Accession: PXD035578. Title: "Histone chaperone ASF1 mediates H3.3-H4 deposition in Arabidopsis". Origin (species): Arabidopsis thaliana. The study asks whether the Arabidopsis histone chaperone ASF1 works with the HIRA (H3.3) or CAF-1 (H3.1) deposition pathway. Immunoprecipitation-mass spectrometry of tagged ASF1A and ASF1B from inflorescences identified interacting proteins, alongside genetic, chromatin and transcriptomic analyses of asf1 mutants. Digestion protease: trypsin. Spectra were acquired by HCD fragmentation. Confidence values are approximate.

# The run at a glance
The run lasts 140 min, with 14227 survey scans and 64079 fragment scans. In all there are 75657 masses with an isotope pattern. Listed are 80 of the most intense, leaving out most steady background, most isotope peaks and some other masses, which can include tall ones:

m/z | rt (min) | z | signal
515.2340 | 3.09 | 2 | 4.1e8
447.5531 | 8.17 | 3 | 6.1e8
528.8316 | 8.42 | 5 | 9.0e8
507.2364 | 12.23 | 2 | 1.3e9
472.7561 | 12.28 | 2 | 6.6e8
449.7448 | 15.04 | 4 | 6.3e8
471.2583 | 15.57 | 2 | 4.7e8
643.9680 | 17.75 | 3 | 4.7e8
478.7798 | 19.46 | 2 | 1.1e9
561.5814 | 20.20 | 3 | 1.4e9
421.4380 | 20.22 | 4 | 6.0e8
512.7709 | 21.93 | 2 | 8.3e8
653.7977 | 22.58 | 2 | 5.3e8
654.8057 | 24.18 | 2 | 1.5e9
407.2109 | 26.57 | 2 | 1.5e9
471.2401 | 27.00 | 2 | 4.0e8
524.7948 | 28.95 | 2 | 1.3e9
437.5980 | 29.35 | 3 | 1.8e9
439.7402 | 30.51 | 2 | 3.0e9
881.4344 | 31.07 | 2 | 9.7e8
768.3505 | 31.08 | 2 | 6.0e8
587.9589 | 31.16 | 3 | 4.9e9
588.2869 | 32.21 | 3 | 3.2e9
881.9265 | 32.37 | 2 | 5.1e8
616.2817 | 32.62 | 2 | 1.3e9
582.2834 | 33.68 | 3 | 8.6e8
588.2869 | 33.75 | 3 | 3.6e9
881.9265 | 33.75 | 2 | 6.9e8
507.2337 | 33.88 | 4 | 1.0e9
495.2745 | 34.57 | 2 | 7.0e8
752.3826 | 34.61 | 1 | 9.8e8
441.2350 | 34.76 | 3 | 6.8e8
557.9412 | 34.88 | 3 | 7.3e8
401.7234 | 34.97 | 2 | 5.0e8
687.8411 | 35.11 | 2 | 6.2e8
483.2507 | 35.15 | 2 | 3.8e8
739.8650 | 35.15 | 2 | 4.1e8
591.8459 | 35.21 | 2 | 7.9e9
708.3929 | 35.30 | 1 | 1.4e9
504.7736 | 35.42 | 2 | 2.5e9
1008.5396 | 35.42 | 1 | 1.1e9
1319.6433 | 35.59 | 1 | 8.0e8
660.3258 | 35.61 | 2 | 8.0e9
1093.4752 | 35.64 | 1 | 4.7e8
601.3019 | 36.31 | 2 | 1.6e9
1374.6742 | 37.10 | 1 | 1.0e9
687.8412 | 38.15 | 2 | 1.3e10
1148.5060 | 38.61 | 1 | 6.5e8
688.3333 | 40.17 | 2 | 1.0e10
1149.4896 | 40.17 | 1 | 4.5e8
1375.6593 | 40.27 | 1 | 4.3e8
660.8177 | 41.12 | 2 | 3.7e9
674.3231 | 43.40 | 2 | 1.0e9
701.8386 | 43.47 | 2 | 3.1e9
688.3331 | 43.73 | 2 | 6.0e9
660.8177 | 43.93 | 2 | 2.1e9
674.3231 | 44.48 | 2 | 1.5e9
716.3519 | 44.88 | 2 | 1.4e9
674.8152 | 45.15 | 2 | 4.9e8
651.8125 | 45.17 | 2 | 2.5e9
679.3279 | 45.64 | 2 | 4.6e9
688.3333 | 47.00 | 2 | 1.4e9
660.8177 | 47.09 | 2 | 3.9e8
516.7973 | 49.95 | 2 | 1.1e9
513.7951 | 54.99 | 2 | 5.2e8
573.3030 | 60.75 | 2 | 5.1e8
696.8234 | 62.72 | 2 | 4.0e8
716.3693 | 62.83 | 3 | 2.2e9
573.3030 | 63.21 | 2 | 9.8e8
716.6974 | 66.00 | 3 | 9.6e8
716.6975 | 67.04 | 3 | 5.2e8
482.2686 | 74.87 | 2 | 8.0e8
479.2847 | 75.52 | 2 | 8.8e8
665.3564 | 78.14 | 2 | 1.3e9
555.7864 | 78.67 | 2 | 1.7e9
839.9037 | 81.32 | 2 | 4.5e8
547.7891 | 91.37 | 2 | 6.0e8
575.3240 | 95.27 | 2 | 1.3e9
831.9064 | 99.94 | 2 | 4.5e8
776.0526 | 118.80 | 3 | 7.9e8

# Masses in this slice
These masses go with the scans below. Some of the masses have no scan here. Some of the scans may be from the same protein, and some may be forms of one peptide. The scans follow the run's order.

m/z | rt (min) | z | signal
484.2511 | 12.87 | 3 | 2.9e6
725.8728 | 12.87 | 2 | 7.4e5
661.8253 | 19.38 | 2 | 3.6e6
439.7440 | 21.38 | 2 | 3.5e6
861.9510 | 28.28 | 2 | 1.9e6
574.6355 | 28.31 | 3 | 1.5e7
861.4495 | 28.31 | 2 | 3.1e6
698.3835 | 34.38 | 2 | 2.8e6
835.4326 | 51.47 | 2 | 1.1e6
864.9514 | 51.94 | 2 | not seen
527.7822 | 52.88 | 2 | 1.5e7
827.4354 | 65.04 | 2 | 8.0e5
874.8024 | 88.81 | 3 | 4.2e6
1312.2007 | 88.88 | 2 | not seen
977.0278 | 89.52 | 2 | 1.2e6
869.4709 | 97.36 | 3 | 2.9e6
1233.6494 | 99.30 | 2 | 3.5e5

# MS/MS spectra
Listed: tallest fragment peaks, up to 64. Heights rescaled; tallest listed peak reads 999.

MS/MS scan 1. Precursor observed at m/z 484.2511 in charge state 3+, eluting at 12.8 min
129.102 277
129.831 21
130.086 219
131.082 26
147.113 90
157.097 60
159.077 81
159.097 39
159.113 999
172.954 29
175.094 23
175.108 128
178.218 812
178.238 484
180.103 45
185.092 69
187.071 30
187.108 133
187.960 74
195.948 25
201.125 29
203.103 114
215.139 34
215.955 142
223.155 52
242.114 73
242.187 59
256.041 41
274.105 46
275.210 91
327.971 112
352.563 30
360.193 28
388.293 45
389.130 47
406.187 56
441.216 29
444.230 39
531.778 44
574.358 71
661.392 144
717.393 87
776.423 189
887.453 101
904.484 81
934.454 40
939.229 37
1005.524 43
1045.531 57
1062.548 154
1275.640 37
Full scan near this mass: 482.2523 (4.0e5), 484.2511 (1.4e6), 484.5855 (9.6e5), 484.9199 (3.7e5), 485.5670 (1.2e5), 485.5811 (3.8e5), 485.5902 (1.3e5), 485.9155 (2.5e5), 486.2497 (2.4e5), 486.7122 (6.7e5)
Candidates: {"SVTTGTQDSGELKK": 0.99}
Protein: H15 domain-containing protein (C24_LOCUS13037, A0A5S9XER3)
Assignments: 129.10 [y1-H2O], 130.09 [y1-NH3], 131.08 [internal TG-CO], 147.11 [y1], 159.08 [internal TG], 159.11 [a2], 175.11 [internal TT-CO], 185.09 [internal TT-H2O], 187.07 [internal GE], 187.11 [b2], 201.13 [internal VT], 203.10 [internal TT], 242.19 [internal LK], 274.11 [internal SGE], 275.21 [y2], 388.29 [y3], 389.13 [internal DSGE], 444.23 [y8-NH3^2], 531.78 [y10^2], 574.36 [y5], 661.39 [y6], 776.42 [y7], 887.45 [y8-NH3], 904.48 [y8], 1005.52 [y9], 1045.53 [y10-NH3], 1062.55 [y10]

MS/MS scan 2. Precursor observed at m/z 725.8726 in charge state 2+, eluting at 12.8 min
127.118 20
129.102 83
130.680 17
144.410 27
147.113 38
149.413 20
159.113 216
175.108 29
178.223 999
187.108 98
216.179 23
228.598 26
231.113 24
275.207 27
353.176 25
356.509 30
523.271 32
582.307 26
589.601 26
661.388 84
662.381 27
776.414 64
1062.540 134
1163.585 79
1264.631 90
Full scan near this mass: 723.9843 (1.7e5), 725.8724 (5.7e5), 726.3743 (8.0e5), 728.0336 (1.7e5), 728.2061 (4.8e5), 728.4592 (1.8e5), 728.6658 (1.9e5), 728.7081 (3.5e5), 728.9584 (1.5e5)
Same neutral mass as scan 1, in a different charge state and at about the same time. The peaks in common include scan 1's b2, y1, y2, y6, y7 and y10.
Candidates: {"SVTTGTQDSGELKK": 0.99}
Protein: H15 domain-containing protein (C24_LOCUS13037, A0A5S9XER3)
Assignments: 129.10 [y1-H2O], 147.11 [y1], 159.11 [a2], 187.11 [b2], 275.21 [y2], 582.31 [y11^2], 661.39 [y6], 776.41 [y7], 1062.54 [y10], 1163.59 [y11], 1264.63 [y12]

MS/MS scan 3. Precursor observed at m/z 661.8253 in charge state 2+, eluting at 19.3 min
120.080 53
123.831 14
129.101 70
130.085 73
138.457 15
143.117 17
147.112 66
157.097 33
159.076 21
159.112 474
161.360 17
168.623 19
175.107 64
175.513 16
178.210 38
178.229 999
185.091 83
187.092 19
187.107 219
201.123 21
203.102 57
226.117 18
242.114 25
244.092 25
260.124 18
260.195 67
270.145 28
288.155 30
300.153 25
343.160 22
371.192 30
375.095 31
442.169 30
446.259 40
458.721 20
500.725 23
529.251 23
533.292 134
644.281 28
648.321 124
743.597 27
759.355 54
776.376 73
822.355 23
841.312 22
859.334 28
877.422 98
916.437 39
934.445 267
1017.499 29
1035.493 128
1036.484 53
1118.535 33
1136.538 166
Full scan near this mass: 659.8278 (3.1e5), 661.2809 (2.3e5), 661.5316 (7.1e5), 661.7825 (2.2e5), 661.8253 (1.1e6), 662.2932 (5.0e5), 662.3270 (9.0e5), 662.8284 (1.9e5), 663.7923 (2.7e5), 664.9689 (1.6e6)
Against scan 2, this peptide measures about 128.09 Da lighter. Shared peaks include scan 2's b2 and y1. Moved by the same mass: scan 2's y6 to 533.29 (y5 here), y7 to 648.32 (y6 here), y10 to 934.45 (y9 here), y11 to 1035.49 (y10 here), y12 to 1136.54 (y11 here).
Candidates: {"SVTTGTQDSGELK": 0.99}
Protein: H15 domain-containing protein (C24_LOCUS13037, A0A5S9XER3)
Assignments: 129.10 [y1-H2O], 130.09 [y1-NH3], 147.11 [y1], 159.08 [internal TG], 159.11 [a2], 175.11 [internal TT-CO], 185.09 [internal TT-H2O], 187.11 [b2], 201.12 [internal VT], 203.10 [internal TT], 242.11 [internal TTG-H2O], 244.09 [internal QD], 260.12 [internal TTG], 260.20 [y2], 270.15 [b3-H2O], 288.16 [b3], 300.15 [internal GEL], 371.19 [b4-H2O], 446.26 [y4], 458.72 [y9-H2O^2], 533.29 [y5], 648.32 [y6], 759.36 [y7-NH3], 776.38 [y7], 877.42 [y8], 916.44 [y9-H2O], 934.45 [y9], 1035.49 [y10], 1118.54 [y11-H2O], 1136.54 [y11]

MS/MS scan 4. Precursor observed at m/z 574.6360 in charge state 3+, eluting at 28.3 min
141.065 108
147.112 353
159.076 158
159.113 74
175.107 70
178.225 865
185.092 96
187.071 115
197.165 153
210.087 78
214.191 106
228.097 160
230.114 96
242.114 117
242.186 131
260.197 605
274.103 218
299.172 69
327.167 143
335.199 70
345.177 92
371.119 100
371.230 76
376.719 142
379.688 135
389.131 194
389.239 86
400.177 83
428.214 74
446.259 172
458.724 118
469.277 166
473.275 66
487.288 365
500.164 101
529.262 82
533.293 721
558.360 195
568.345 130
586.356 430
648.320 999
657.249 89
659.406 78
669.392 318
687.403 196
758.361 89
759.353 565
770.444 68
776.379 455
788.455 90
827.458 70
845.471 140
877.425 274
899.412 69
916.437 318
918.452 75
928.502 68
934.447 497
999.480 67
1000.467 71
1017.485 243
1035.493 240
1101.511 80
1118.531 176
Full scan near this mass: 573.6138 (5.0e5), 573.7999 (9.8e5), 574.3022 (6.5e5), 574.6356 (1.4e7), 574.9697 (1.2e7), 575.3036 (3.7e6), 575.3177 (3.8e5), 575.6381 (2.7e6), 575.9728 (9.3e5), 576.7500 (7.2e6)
Against scan 3, this peptide measures about 399.25 Da heavier. Shared peaks include that scan's y2, y4, y5, y6, y7, y8, y9 and y10. Moved by the same mass: that scan's b2 to 586.36 (b6 here), b3 to 687.40 (b7 here).
Candidates: {"KIGTSVTTGTQDSGELK": 0.99}
Protein: H15 domain-containing protein (C24_LOCUS13037, A0A5S9XER3)
Assignments: 141.07 [internal GT-H2O], 147.11 [y1], 159.08 [internal GT], 187.07 [internal GE], 214.19 [a2], 230.11 [internal TQ], 242.19 [b2], 260.20 [y2], 274.10 [internal SGE], 335.20 [b7-H2O^2], 345.18 [internal GTSV], 371.23 [y3-H2O], 379.69 [y7-H2O^2], 389.13 [internal DSGE], 389.24 [y3], 446.26 [y4], 458.72 [y9-H2O^2], 469.28 [b5-H2O], 487.29 [b5], 533.29 [y5], 558.36 [a6], 568.35 [b6-H2O], 586.36 [b6], 648.32 [y6], 659.41 [a7], 669.39 [b7-H2O], 687.40 [b7], 758.36 [y7-H2O], 759.35 [y7-NH3], 770.44 [b8-H2O], 776.38 [y7], 788.46 [b8], 827.46 [b9-H2O], 845.47 [b9], 877.43 [y8], 916.44 [y9-H2O], 928.50 [b10-H2O], 934.45 [y9], 1017.49 [y10-H2O], 1035.49 [y10], 1118.53 [y11-H2O]

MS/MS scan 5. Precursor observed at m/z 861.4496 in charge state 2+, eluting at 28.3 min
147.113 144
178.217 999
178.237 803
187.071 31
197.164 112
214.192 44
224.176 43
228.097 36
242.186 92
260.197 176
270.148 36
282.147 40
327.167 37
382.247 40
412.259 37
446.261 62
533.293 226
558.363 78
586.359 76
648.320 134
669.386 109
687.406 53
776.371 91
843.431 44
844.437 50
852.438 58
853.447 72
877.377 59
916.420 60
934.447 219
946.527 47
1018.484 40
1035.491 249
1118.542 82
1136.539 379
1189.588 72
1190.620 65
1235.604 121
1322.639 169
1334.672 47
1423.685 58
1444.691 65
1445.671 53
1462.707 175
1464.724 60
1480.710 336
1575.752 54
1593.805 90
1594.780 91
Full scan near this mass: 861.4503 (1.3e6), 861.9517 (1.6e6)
The same neutral mass as scan 4, in a different charge state and at about the same time. Recurring here: that scan's y1, y2, y4, y5, y6, y7, y9 and y10.
Candidates: {"KIGTSVTTGTQDSGELK": 0.99}
Protein: H15 domain-containing protein (C24_LOCUS13037, A0A5S9XER3)
Assignments: 147.11 [y1], 187.07 [internal GE], 214.19 [a2], 224.18 [b2-H2O], 242.19 [b2], 260.20 [y2], 382.25 [b4-H2O], 446.26 [y4], 533.29 [y5], 558.36 [a6], 586.36 [b6], 648.32 [y6], 669.39 [b7-H2O], 687.41 [b7], 776.37 [y7], 852.44 [prec-H2O^2], 916.42 [y9-H2O], 934.45 [y9], 946.53 [b10], 1018.48 [y10-NH3], 1035.49 [y10], 1118.54 [y11-H2O], 1136.54 [y11], 1189.59 [b12], 1235.60 [y12], 1322.64 [y13], 1423.69 [y14], 1444.69 [b15-H2O], 1445.67 [b15-NH3], 1462.71 [b15], 1480.71 [y15], 1593.81 [y16]

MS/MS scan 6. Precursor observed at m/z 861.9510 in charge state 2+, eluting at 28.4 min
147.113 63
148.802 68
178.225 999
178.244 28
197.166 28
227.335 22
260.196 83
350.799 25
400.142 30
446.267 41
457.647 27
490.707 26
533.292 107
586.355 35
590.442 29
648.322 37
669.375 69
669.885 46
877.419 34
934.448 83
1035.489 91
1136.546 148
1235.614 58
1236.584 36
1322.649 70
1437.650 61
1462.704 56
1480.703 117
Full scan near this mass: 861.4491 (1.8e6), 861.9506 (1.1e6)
Candidates: {"KIGTSVTTGTQDSGELK picked at isotope +1": 0.99}
Protein: H15 domain-containing protein (C24_LOCUS13037, A0A5S9XER3)
Assignments: 147.11 [y1], 260.20 [y2], 446.27 [y4], 533.29 [y5], 586.36 [b6], 648.32 [y6], 877.42 [y8], 934.45 [y9], 1035.49 [y10], 1136.55 [y11], 1235.61 [y12], 1322.65 [y13], 1462.70 [b15], 1480.70 [y15]

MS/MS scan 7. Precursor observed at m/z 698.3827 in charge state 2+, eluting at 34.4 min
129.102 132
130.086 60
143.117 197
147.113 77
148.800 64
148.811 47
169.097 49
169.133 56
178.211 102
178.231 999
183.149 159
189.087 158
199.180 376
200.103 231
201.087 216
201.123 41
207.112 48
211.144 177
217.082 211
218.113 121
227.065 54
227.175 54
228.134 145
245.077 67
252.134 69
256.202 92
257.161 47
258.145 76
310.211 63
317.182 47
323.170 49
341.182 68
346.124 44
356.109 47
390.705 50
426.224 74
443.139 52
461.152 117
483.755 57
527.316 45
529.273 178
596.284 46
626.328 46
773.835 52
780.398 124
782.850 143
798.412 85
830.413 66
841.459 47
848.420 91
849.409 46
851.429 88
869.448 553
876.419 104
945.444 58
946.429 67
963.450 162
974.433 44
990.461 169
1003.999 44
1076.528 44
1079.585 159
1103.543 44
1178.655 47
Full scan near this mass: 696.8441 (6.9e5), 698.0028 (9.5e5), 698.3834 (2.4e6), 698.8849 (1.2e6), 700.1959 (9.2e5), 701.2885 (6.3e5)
Candidates: {"KNGSAAPATAPIVQA": 0.99}
Protein: H15 domain-containing protein (C24_LOCUS13037, A0A5S9XER3)
Assignments: 200.10 [y2-H2O], 201.09 [y2-NH3], 218.11 [y2], 310.21 [internal PIV], 317.18 [y3], 341.18 [internal APAT], 390.71 [b9-H2O^2], 426.22 [b10-H2O^2], 483.76 [b11^2], 527.32 [y5], 529.27 [b6], 626.33 [b7], 780.40 [b9-H2O], 798.41 [b9], 851.43 [b10-H2O], 869.45 [b10], 1079.59 [b12], 1178.66 [b13]

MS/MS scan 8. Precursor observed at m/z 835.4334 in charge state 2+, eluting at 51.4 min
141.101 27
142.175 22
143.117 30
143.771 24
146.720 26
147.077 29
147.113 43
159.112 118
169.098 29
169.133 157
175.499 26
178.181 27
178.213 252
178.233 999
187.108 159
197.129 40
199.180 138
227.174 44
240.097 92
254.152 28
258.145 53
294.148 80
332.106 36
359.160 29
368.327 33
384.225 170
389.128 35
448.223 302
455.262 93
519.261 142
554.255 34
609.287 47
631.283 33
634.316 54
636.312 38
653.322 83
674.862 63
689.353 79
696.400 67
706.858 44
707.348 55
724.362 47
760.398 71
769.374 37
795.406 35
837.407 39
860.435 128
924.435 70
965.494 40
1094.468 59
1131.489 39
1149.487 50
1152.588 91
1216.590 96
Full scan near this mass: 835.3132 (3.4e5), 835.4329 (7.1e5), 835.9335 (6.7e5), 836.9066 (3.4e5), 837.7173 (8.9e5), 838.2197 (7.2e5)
Candidates: {"SVAPVGGENVAAVAPGM[Oxidation]K": 0.98}
Protein: H15 domain-containing protein (C24_LOCUS13037, A0A5S9XER3)
Assignments: 147.11 [y1], 159.11 [a2], 169.10 [b2-H2O], 187.11 [b2], 258.15 [b3], 294.15 [y2], 384.23 [y4-CH4SO], 448.22 [y4], 455.26 [y5-CH4SO], 519.26 [y5], 554.26 [internal PVGGEN], 674.86 [y15-CH4SO^2], 689.35 [y7], 696.40 [y8-CH4SO], 706.86 [y15^2], 760.40 [y8], 1216.59 [y13]

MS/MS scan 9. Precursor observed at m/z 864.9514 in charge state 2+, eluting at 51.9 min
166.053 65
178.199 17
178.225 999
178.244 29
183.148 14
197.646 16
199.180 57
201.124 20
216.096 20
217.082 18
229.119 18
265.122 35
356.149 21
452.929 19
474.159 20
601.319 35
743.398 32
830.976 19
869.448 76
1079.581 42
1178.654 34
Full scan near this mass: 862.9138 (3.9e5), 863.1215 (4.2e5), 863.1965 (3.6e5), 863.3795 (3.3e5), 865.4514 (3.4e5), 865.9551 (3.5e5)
Relative to scan 7, this peptide measures about 333.14 Da heavier. Shared peaks include that scan's b10, b12 and b13.
Candidates: {"KNGSAAPATAPIVQASVM[Oxidation]": 0.90}
Protein: H15 domain-containing protein (C24_LOCUS13037, A0A5S9XER3)
Assignments: 166.05 [y1], 201.12 [y2-CH4SO], 265.12 [y2], 869.45 [b10], 1079.58 [b12], 1178.65 [b13]

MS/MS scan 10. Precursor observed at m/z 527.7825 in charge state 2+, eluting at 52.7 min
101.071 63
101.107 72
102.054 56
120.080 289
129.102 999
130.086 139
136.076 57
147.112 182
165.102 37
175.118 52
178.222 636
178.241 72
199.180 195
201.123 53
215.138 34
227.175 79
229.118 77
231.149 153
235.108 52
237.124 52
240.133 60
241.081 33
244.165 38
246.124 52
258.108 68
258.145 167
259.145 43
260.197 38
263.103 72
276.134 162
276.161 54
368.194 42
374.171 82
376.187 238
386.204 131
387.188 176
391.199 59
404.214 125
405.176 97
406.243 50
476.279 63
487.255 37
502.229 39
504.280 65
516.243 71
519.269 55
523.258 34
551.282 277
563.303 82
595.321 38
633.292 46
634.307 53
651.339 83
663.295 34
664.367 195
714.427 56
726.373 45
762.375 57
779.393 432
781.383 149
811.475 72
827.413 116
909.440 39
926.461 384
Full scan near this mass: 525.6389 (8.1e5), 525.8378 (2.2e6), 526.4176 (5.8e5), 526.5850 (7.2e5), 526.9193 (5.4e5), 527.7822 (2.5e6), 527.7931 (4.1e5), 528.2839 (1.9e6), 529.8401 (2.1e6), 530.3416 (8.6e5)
Candidates: {"KFDIFQEK": 0.99}
Protein: H15 domain-containing protein (C24_LOCUS13037, A0A5S9XER3)
Assignments: 101.07 [imm(Q)], 101.11 [a1], 102.05 [imm(E)], 120.08 [imm(F)], 129.10 [y1-H2O], 130.09 [y1-NH3], 147.11 [y1], 201.12 [internal DI-CO], 229.12 [internal DI], 235.11 [internal FD-CO], 258.11 [internal QE], 258.15 [y2-H2O], 259.15 [b2-NH3], 263.10 [internal FD], 276.13 [internal FQ], 374.17 [b3-NH3], 376.19 [internal FDI], 386.20 [y3-H2O], 387.19 [y3-NH3], 391.20 [b3], 404.21 [y3], 405.18 [internal FQE], 487.26 [b4-NH3], 504.28 [b4], 519.27 [prec-NH3^2], 523.26 [internal FDIF], 551.28 [y4], 664.37 [y5], 762.38 [b6-NH3], 779.39 [y6], 909.44 [y7-NH3], 926.46 [y7]

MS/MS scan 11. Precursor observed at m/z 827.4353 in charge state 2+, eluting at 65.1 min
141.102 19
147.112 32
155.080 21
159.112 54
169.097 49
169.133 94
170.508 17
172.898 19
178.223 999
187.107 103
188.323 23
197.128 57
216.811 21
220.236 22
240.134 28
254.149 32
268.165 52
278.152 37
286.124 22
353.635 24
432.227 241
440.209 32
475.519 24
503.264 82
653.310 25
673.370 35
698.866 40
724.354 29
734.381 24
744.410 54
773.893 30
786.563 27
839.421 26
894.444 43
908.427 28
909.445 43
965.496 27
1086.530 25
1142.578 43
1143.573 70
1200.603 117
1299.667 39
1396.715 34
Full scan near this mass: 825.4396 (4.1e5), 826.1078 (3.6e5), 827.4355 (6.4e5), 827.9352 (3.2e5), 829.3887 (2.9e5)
Compared with scan 8, the neutral mass is about 16.00 Da lighter. The peaks in common include that scan's b2 and y1. Shifted by that mass: scan 8's y2 to 278.15, y4 to 432.23, y5 to 503.26, y7 to 673.37, y8 to 744.41.
Candidates: {"SVAPVGGENVAAVAPGMK": 0.99}
Protein: H15 domain-containing protein (C24_LOCUS13037, A0A5S9XER3)
Assignments: 147.11 [y1], 159.11 [a2], 169.10 [b2-H2O], 187.11 [b2], 240.13 [b3-H2O], 254.15 [internal PVG], 268.17 [internal VAP], 278.15 [y2], 432.23 [y4], 440.21 [internal PVGGE], 503.26 [y5], 673.37 [y7], 698.87 [y15^2], 734.38 [y16^2], 744.41 [y8], 1143.57 [y12], 1200.60 [y13], 1299.67 [y14], 1396.72 [y15]

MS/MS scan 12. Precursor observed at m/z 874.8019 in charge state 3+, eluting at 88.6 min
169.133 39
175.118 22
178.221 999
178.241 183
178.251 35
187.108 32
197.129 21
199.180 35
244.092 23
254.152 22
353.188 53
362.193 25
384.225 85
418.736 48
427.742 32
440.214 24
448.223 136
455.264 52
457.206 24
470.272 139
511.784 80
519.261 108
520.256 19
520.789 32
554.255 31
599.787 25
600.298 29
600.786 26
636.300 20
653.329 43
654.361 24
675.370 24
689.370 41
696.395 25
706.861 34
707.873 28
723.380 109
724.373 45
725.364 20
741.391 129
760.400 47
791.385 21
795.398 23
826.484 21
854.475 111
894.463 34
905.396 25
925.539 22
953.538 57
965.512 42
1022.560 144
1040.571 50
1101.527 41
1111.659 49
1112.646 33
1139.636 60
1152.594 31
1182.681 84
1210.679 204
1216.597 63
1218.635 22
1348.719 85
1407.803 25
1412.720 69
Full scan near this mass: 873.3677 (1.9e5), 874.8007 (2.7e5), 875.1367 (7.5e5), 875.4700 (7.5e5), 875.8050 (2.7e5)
Compared with scan 8, the neutral mass is about 952.53 Da heavier. Shared peaks include that scan's y4, y5, y8, y13 and y15^2. Moved by the same mass: that scan's b2 to 1139.64 (b11 here), b3 to 1210.68 (b12 here).
Candidates: {"RVVDPSSIVSVAPVGGENVAAVAPGM[Oxidation]K": 0.98}
Protein: H15 domain-containing protein (C24_LOCUS13037, A0A5S9XER3)
Assignments: 169.13 [internal PV-CO], 187.11 [internal VS], 197.13 [internal PV], 244.09 [internal EN], 254.15 [internal PVG], 362.19 [b7-H2O^2], 384.23 [y4-CH4SO], 418.74 [b8-H2O^2], 427.74 [b8^2], 440.21 [internal PVGGE], 448.22 [y4], 455.26 [y5-CH4SO], 470.27 [b4], 511.78 [b10-H2O^2], 519.26 [y5], 520.79 [b10^2], 554.26 [internal PVGGEN], 599.79 [y13-H2O^2], 600.30 [y13-NH3^2], 654.36 [b6], 689.37 [y7], 706.86 [y15^2], 723.38 [b7-H2O], 724.37 [b7-NH3], 741.39 [b7], 760.40 [y8], 826.48 [a8], 854.48 [b8], 953.54 [b9], 1022.56 [b10-H2O], 1040.57 [b10], 1139.64 [b11], 1152.59 [y13-CH4SO], 1182.68 [a12], 1210.68 [b12], 1216.60 [y13], 1348.72 [y15-CH4SO], 1412.72 [y15]

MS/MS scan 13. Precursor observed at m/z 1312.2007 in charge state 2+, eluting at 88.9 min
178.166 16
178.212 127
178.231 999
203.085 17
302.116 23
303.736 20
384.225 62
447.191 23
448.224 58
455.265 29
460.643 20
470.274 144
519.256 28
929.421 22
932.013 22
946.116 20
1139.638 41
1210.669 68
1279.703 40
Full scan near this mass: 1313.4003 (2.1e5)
Candidates: {"RVVDPSSIVSVAPVGGENVAAVAPGM[Oxidation]K picked at isotope +1": 0.55}
Protein: H15 domain-containing protein (C24_LOCUS13037, A0A5S9XER3), if the peptide is right
Assignments: 302.12 [internal PGM[Oxidation]], 384.23 [y4-CH4SO], 448.22 [y4], 455.27 [y5-CH4SO], 470.27 [b4], 519.26 [y5], 932.01 [b19^2], 1139.64 [b11], 1210.67 [b12], 1279.70 [prec-CH4SO^2]

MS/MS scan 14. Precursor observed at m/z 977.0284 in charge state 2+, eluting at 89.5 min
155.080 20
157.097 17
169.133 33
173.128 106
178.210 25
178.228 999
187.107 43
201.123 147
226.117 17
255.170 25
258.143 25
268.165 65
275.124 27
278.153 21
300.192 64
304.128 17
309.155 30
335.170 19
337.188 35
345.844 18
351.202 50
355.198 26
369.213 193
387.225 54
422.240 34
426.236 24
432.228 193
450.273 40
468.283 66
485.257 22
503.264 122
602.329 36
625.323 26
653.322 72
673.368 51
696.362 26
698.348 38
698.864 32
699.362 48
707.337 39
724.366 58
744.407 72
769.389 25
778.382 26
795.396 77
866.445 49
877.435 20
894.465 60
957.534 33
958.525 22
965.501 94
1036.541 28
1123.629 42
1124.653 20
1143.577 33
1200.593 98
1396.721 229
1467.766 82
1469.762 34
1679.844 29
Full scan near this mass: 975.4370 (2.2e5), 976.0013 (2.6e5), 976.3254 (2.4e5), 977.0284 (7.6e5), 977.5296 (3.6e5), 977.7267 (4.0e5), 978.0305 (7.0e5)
Compared with scan 11, this peptide measures about 299.19 Da heavier. Recurring here: scan 11's y4, y5, y7, y8, y12, y13, y15 and y15^2.
Candidates: {"SIVSVAPVGGENVAAVAPGMK": 0.99}
Protein: H15 domain-containing protein (C24_LOCUS13037, A0A5S9XER3)
Assignments: 155.08 [internal PG], 157.10 [internal VG], 173.13 [a2], 187.11 [internal VS], 201.12 [b2], 226.12 [internal APG], 258.14 [internal SVA], 268.17 [internal VAP], 278.15 [y2], 300.19 [b3], 335.17 [y3], 355.20 [internal SVAP], 369.21 [b4-H2O], 387.23 [b4], 432.23 [y4], 468.28 [b5-H2O], 503.26 [y5], 602.33 [y6], 673.37 [y7], 698.86 [y15^2], 699.36 [y15^2 M+1], 744.41 [y8], 957.53 [y10], 1143.58 [y12], 1200.59 [y13], 1396.72 [y15], 1467.77 [y16]

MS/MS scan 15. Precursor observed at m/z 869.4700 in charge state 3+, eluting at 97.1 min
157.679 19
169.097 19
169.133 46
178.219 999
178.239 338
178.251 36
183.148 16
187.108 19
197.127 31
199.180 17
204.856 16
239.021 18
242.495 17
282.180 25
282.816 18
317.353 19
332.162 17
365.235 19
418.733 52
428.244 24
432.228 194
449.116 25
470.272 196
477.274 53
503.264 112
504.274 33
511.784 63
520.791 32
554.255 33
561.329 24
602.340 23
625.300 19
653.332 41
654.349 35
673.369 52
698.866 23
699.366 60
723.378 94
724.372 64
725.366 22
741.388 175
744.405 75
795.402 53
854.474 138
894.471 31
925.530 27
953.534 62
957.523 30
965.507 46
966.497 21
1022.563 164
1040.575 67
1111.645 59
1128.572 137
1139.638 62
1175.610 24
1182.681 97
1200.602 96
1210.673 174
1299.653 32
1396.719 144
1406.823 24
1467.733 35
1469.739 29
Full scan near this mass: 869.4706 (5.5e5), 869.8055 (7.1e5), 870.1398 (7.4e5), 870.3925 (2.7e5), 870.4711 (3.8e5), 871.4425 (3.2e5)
Relative to scan 12, the neutral mass is about 16.00 Da lighter. Recurring here: that scan's b6, b7, b8, b9, b10, b10^2, b11 and b12. Moved by the same mass: that scan's y4 to 432.23, y5 to 503.26, y7 to 673.37, y8 to 744.41, y13 to 1200.60.
Candidates: {"RVVDPSSIVSVAPVGGENVAAVAPGMK": 0.99}
Protein: H15 domain-containing protein (C24_LOCUS13037, A0A5S9XER3)
Assignments: 169.10 [internal AP], 169.13 [internal PV-CO], 187.11 [internal VS], 197.13 [internal PV], 418.73 [b8-H2O^2], 432.23 [y4], 470.27 [b4], 477.27 [b9^2], 503.26 [y5], 511.78 [b10-H2O^2], 520.79 [b10^2], 554.26 [internal PVGGEN], 602.34 [y6], 654.35 [b6], 673.37 [y7], 698.87 [y15^2], 723.38 [b7-H2O], 724.37 [b7-NH3], 725.37 [y16-H2O^2], 741.39 [b7], 744.41 [y8], 854.47 [b8], 953.53 [b9], 957.52 [y10], 1022.56 [b10-H2O], 1040.58 [b10], 1111.65 [a11], 1139.64 [b11], 1182.68 [a12], 1200.60 [y13], 1210.67 [b12], 1299.65 [y14], 1396.72 [y15]

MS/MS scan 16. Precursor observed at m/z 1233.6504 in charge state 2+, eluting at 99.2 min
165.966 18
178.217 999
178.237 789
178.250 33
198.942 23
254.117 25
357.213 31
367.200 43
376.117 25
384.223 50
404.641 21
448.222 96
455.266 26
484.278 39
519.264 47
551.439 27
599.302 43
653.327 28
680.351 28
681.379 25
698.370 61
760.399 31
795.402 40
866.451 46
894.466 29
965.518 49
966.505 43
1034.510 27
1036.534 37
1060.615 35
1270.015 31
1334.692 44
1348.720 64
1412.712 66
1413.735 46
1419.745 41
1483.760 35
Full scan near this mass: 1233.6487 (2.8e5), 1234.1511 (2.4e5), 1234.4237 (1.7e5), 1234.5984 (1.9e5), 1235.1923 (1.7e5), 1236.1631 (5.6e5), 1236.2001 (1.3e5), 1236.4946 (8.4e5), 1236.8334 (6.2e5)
Compared with scan 12, this peptide measures about 156.10 Da lighter. Shared peaks include that scan's y4, y5, y8 and y15. Moved by the same mass: scan 12's b8 to 698.37 (b7 here).
Candidates: {"VVDPSSIVSVAPVGGENVAAVAPGM[Oxidation]K": 0.60}
Protein: H15 domain-containing protein (C24_LOCUS13037, A0A5S9XER3), if the peptide is right
Assignments: 384.22 [y4-CH4SO], 448.22 [y4], 519.26 [y5], 680.35 [b7-H2O], 698.37 [b7], 760.40 [y8], 866.45 [b9-H2O], 965.52 [b10-H2O], 1348.72 [y15-CH4SO], 1412.71 [y15], 1483.76 [y16]

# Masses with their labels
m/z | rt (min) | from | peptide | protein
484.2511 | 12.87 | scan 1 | SVTTGTQDSGELKK | H15 domain-containing protein (A0A5S9XER3)
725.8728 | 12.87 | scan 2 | SVTTGTQDSGELKK | H15 domain-containing protein (A0A5S9XER3)
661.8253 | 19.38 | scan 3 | SVTTGTQDSGELK | H15 domain-containing protein (A0A5S9XER3)
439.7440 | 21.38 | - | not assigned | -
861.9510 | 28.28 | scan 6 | KIGTSVTTGTQDSGELK picked at isotope +1 | H15 domain-containing protein (A0A5S9XER3)
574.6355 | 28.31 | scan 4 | KIGTSVTTGTQDSGELK | H15 domain-containing protein (A0A5S9XER3)
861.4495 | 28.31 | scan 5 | KIGTSVTTGTQDSGELK | H15 domain-containing protein (A0A5S9XER3)
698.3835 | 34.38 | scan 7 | KNGSAAPATAPIVQA | H15 domain-containing protein (A0A5S9XER3)
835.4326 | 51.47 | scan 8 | SVAPVGGENVAAVAPGM[Oxidation]K | H15 domain-containing protein (A0A5S9XER3)
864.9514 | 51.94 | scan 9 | KNGSAAPATAPIVQASVM[Oxidation] | H15 domain-containing protein (A0A5S9XER3)
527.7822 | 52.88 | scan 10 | KFDIFQEK | H15 domain-containing protein (A0A5S9XER3)
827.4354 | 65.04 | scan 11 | SVAPVGGENVAAVAPGMK | H15 domain-containing protein (A0A5S9XER3)
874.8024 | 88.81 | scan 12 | RVVDPSSIVSVAPVGGENVAAVAPGM[Oxidation]K | H15 domain-containing protein (A0A5S9XER3)
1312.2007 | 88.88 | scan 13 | RVVDPSSIVSVAPVGGENVAAVAPGM[Oxidation]K picked at isotope +1 (uncertain) | H15 domain-containing protein (A0A5S9XER3), if the peptide is right
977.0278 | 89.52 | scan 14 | SIVSVAPVGGENVAAVAPGMK | H15 domain-containing protein (A0A5S9XER3)
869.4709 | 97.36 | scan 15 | RVVDPSSIVSVAPVGGENVAAVAPGMK | H15 domain-containing protein (A0A5S9XER3)
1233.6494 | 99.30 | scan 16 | VVDPSSIVSVAPVGGENVAAVAPGM[Oxidation]K (uncertain) | H15 domain-containing protein (A0A5S9XER3), if the peptide is right

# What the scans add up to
- Scans 1, 2, 3, 4, 5, 6, 7, 8, 9, 10, 11, 12, 14 and 15: 9 peptides of H15 domain-containing protein (C24_LOCUS13037, A0A5S9XER3). These scans cover residues 241-258, 305-331 and 364-389 of its 480 residues. Scans 13 and 16 may belong here too.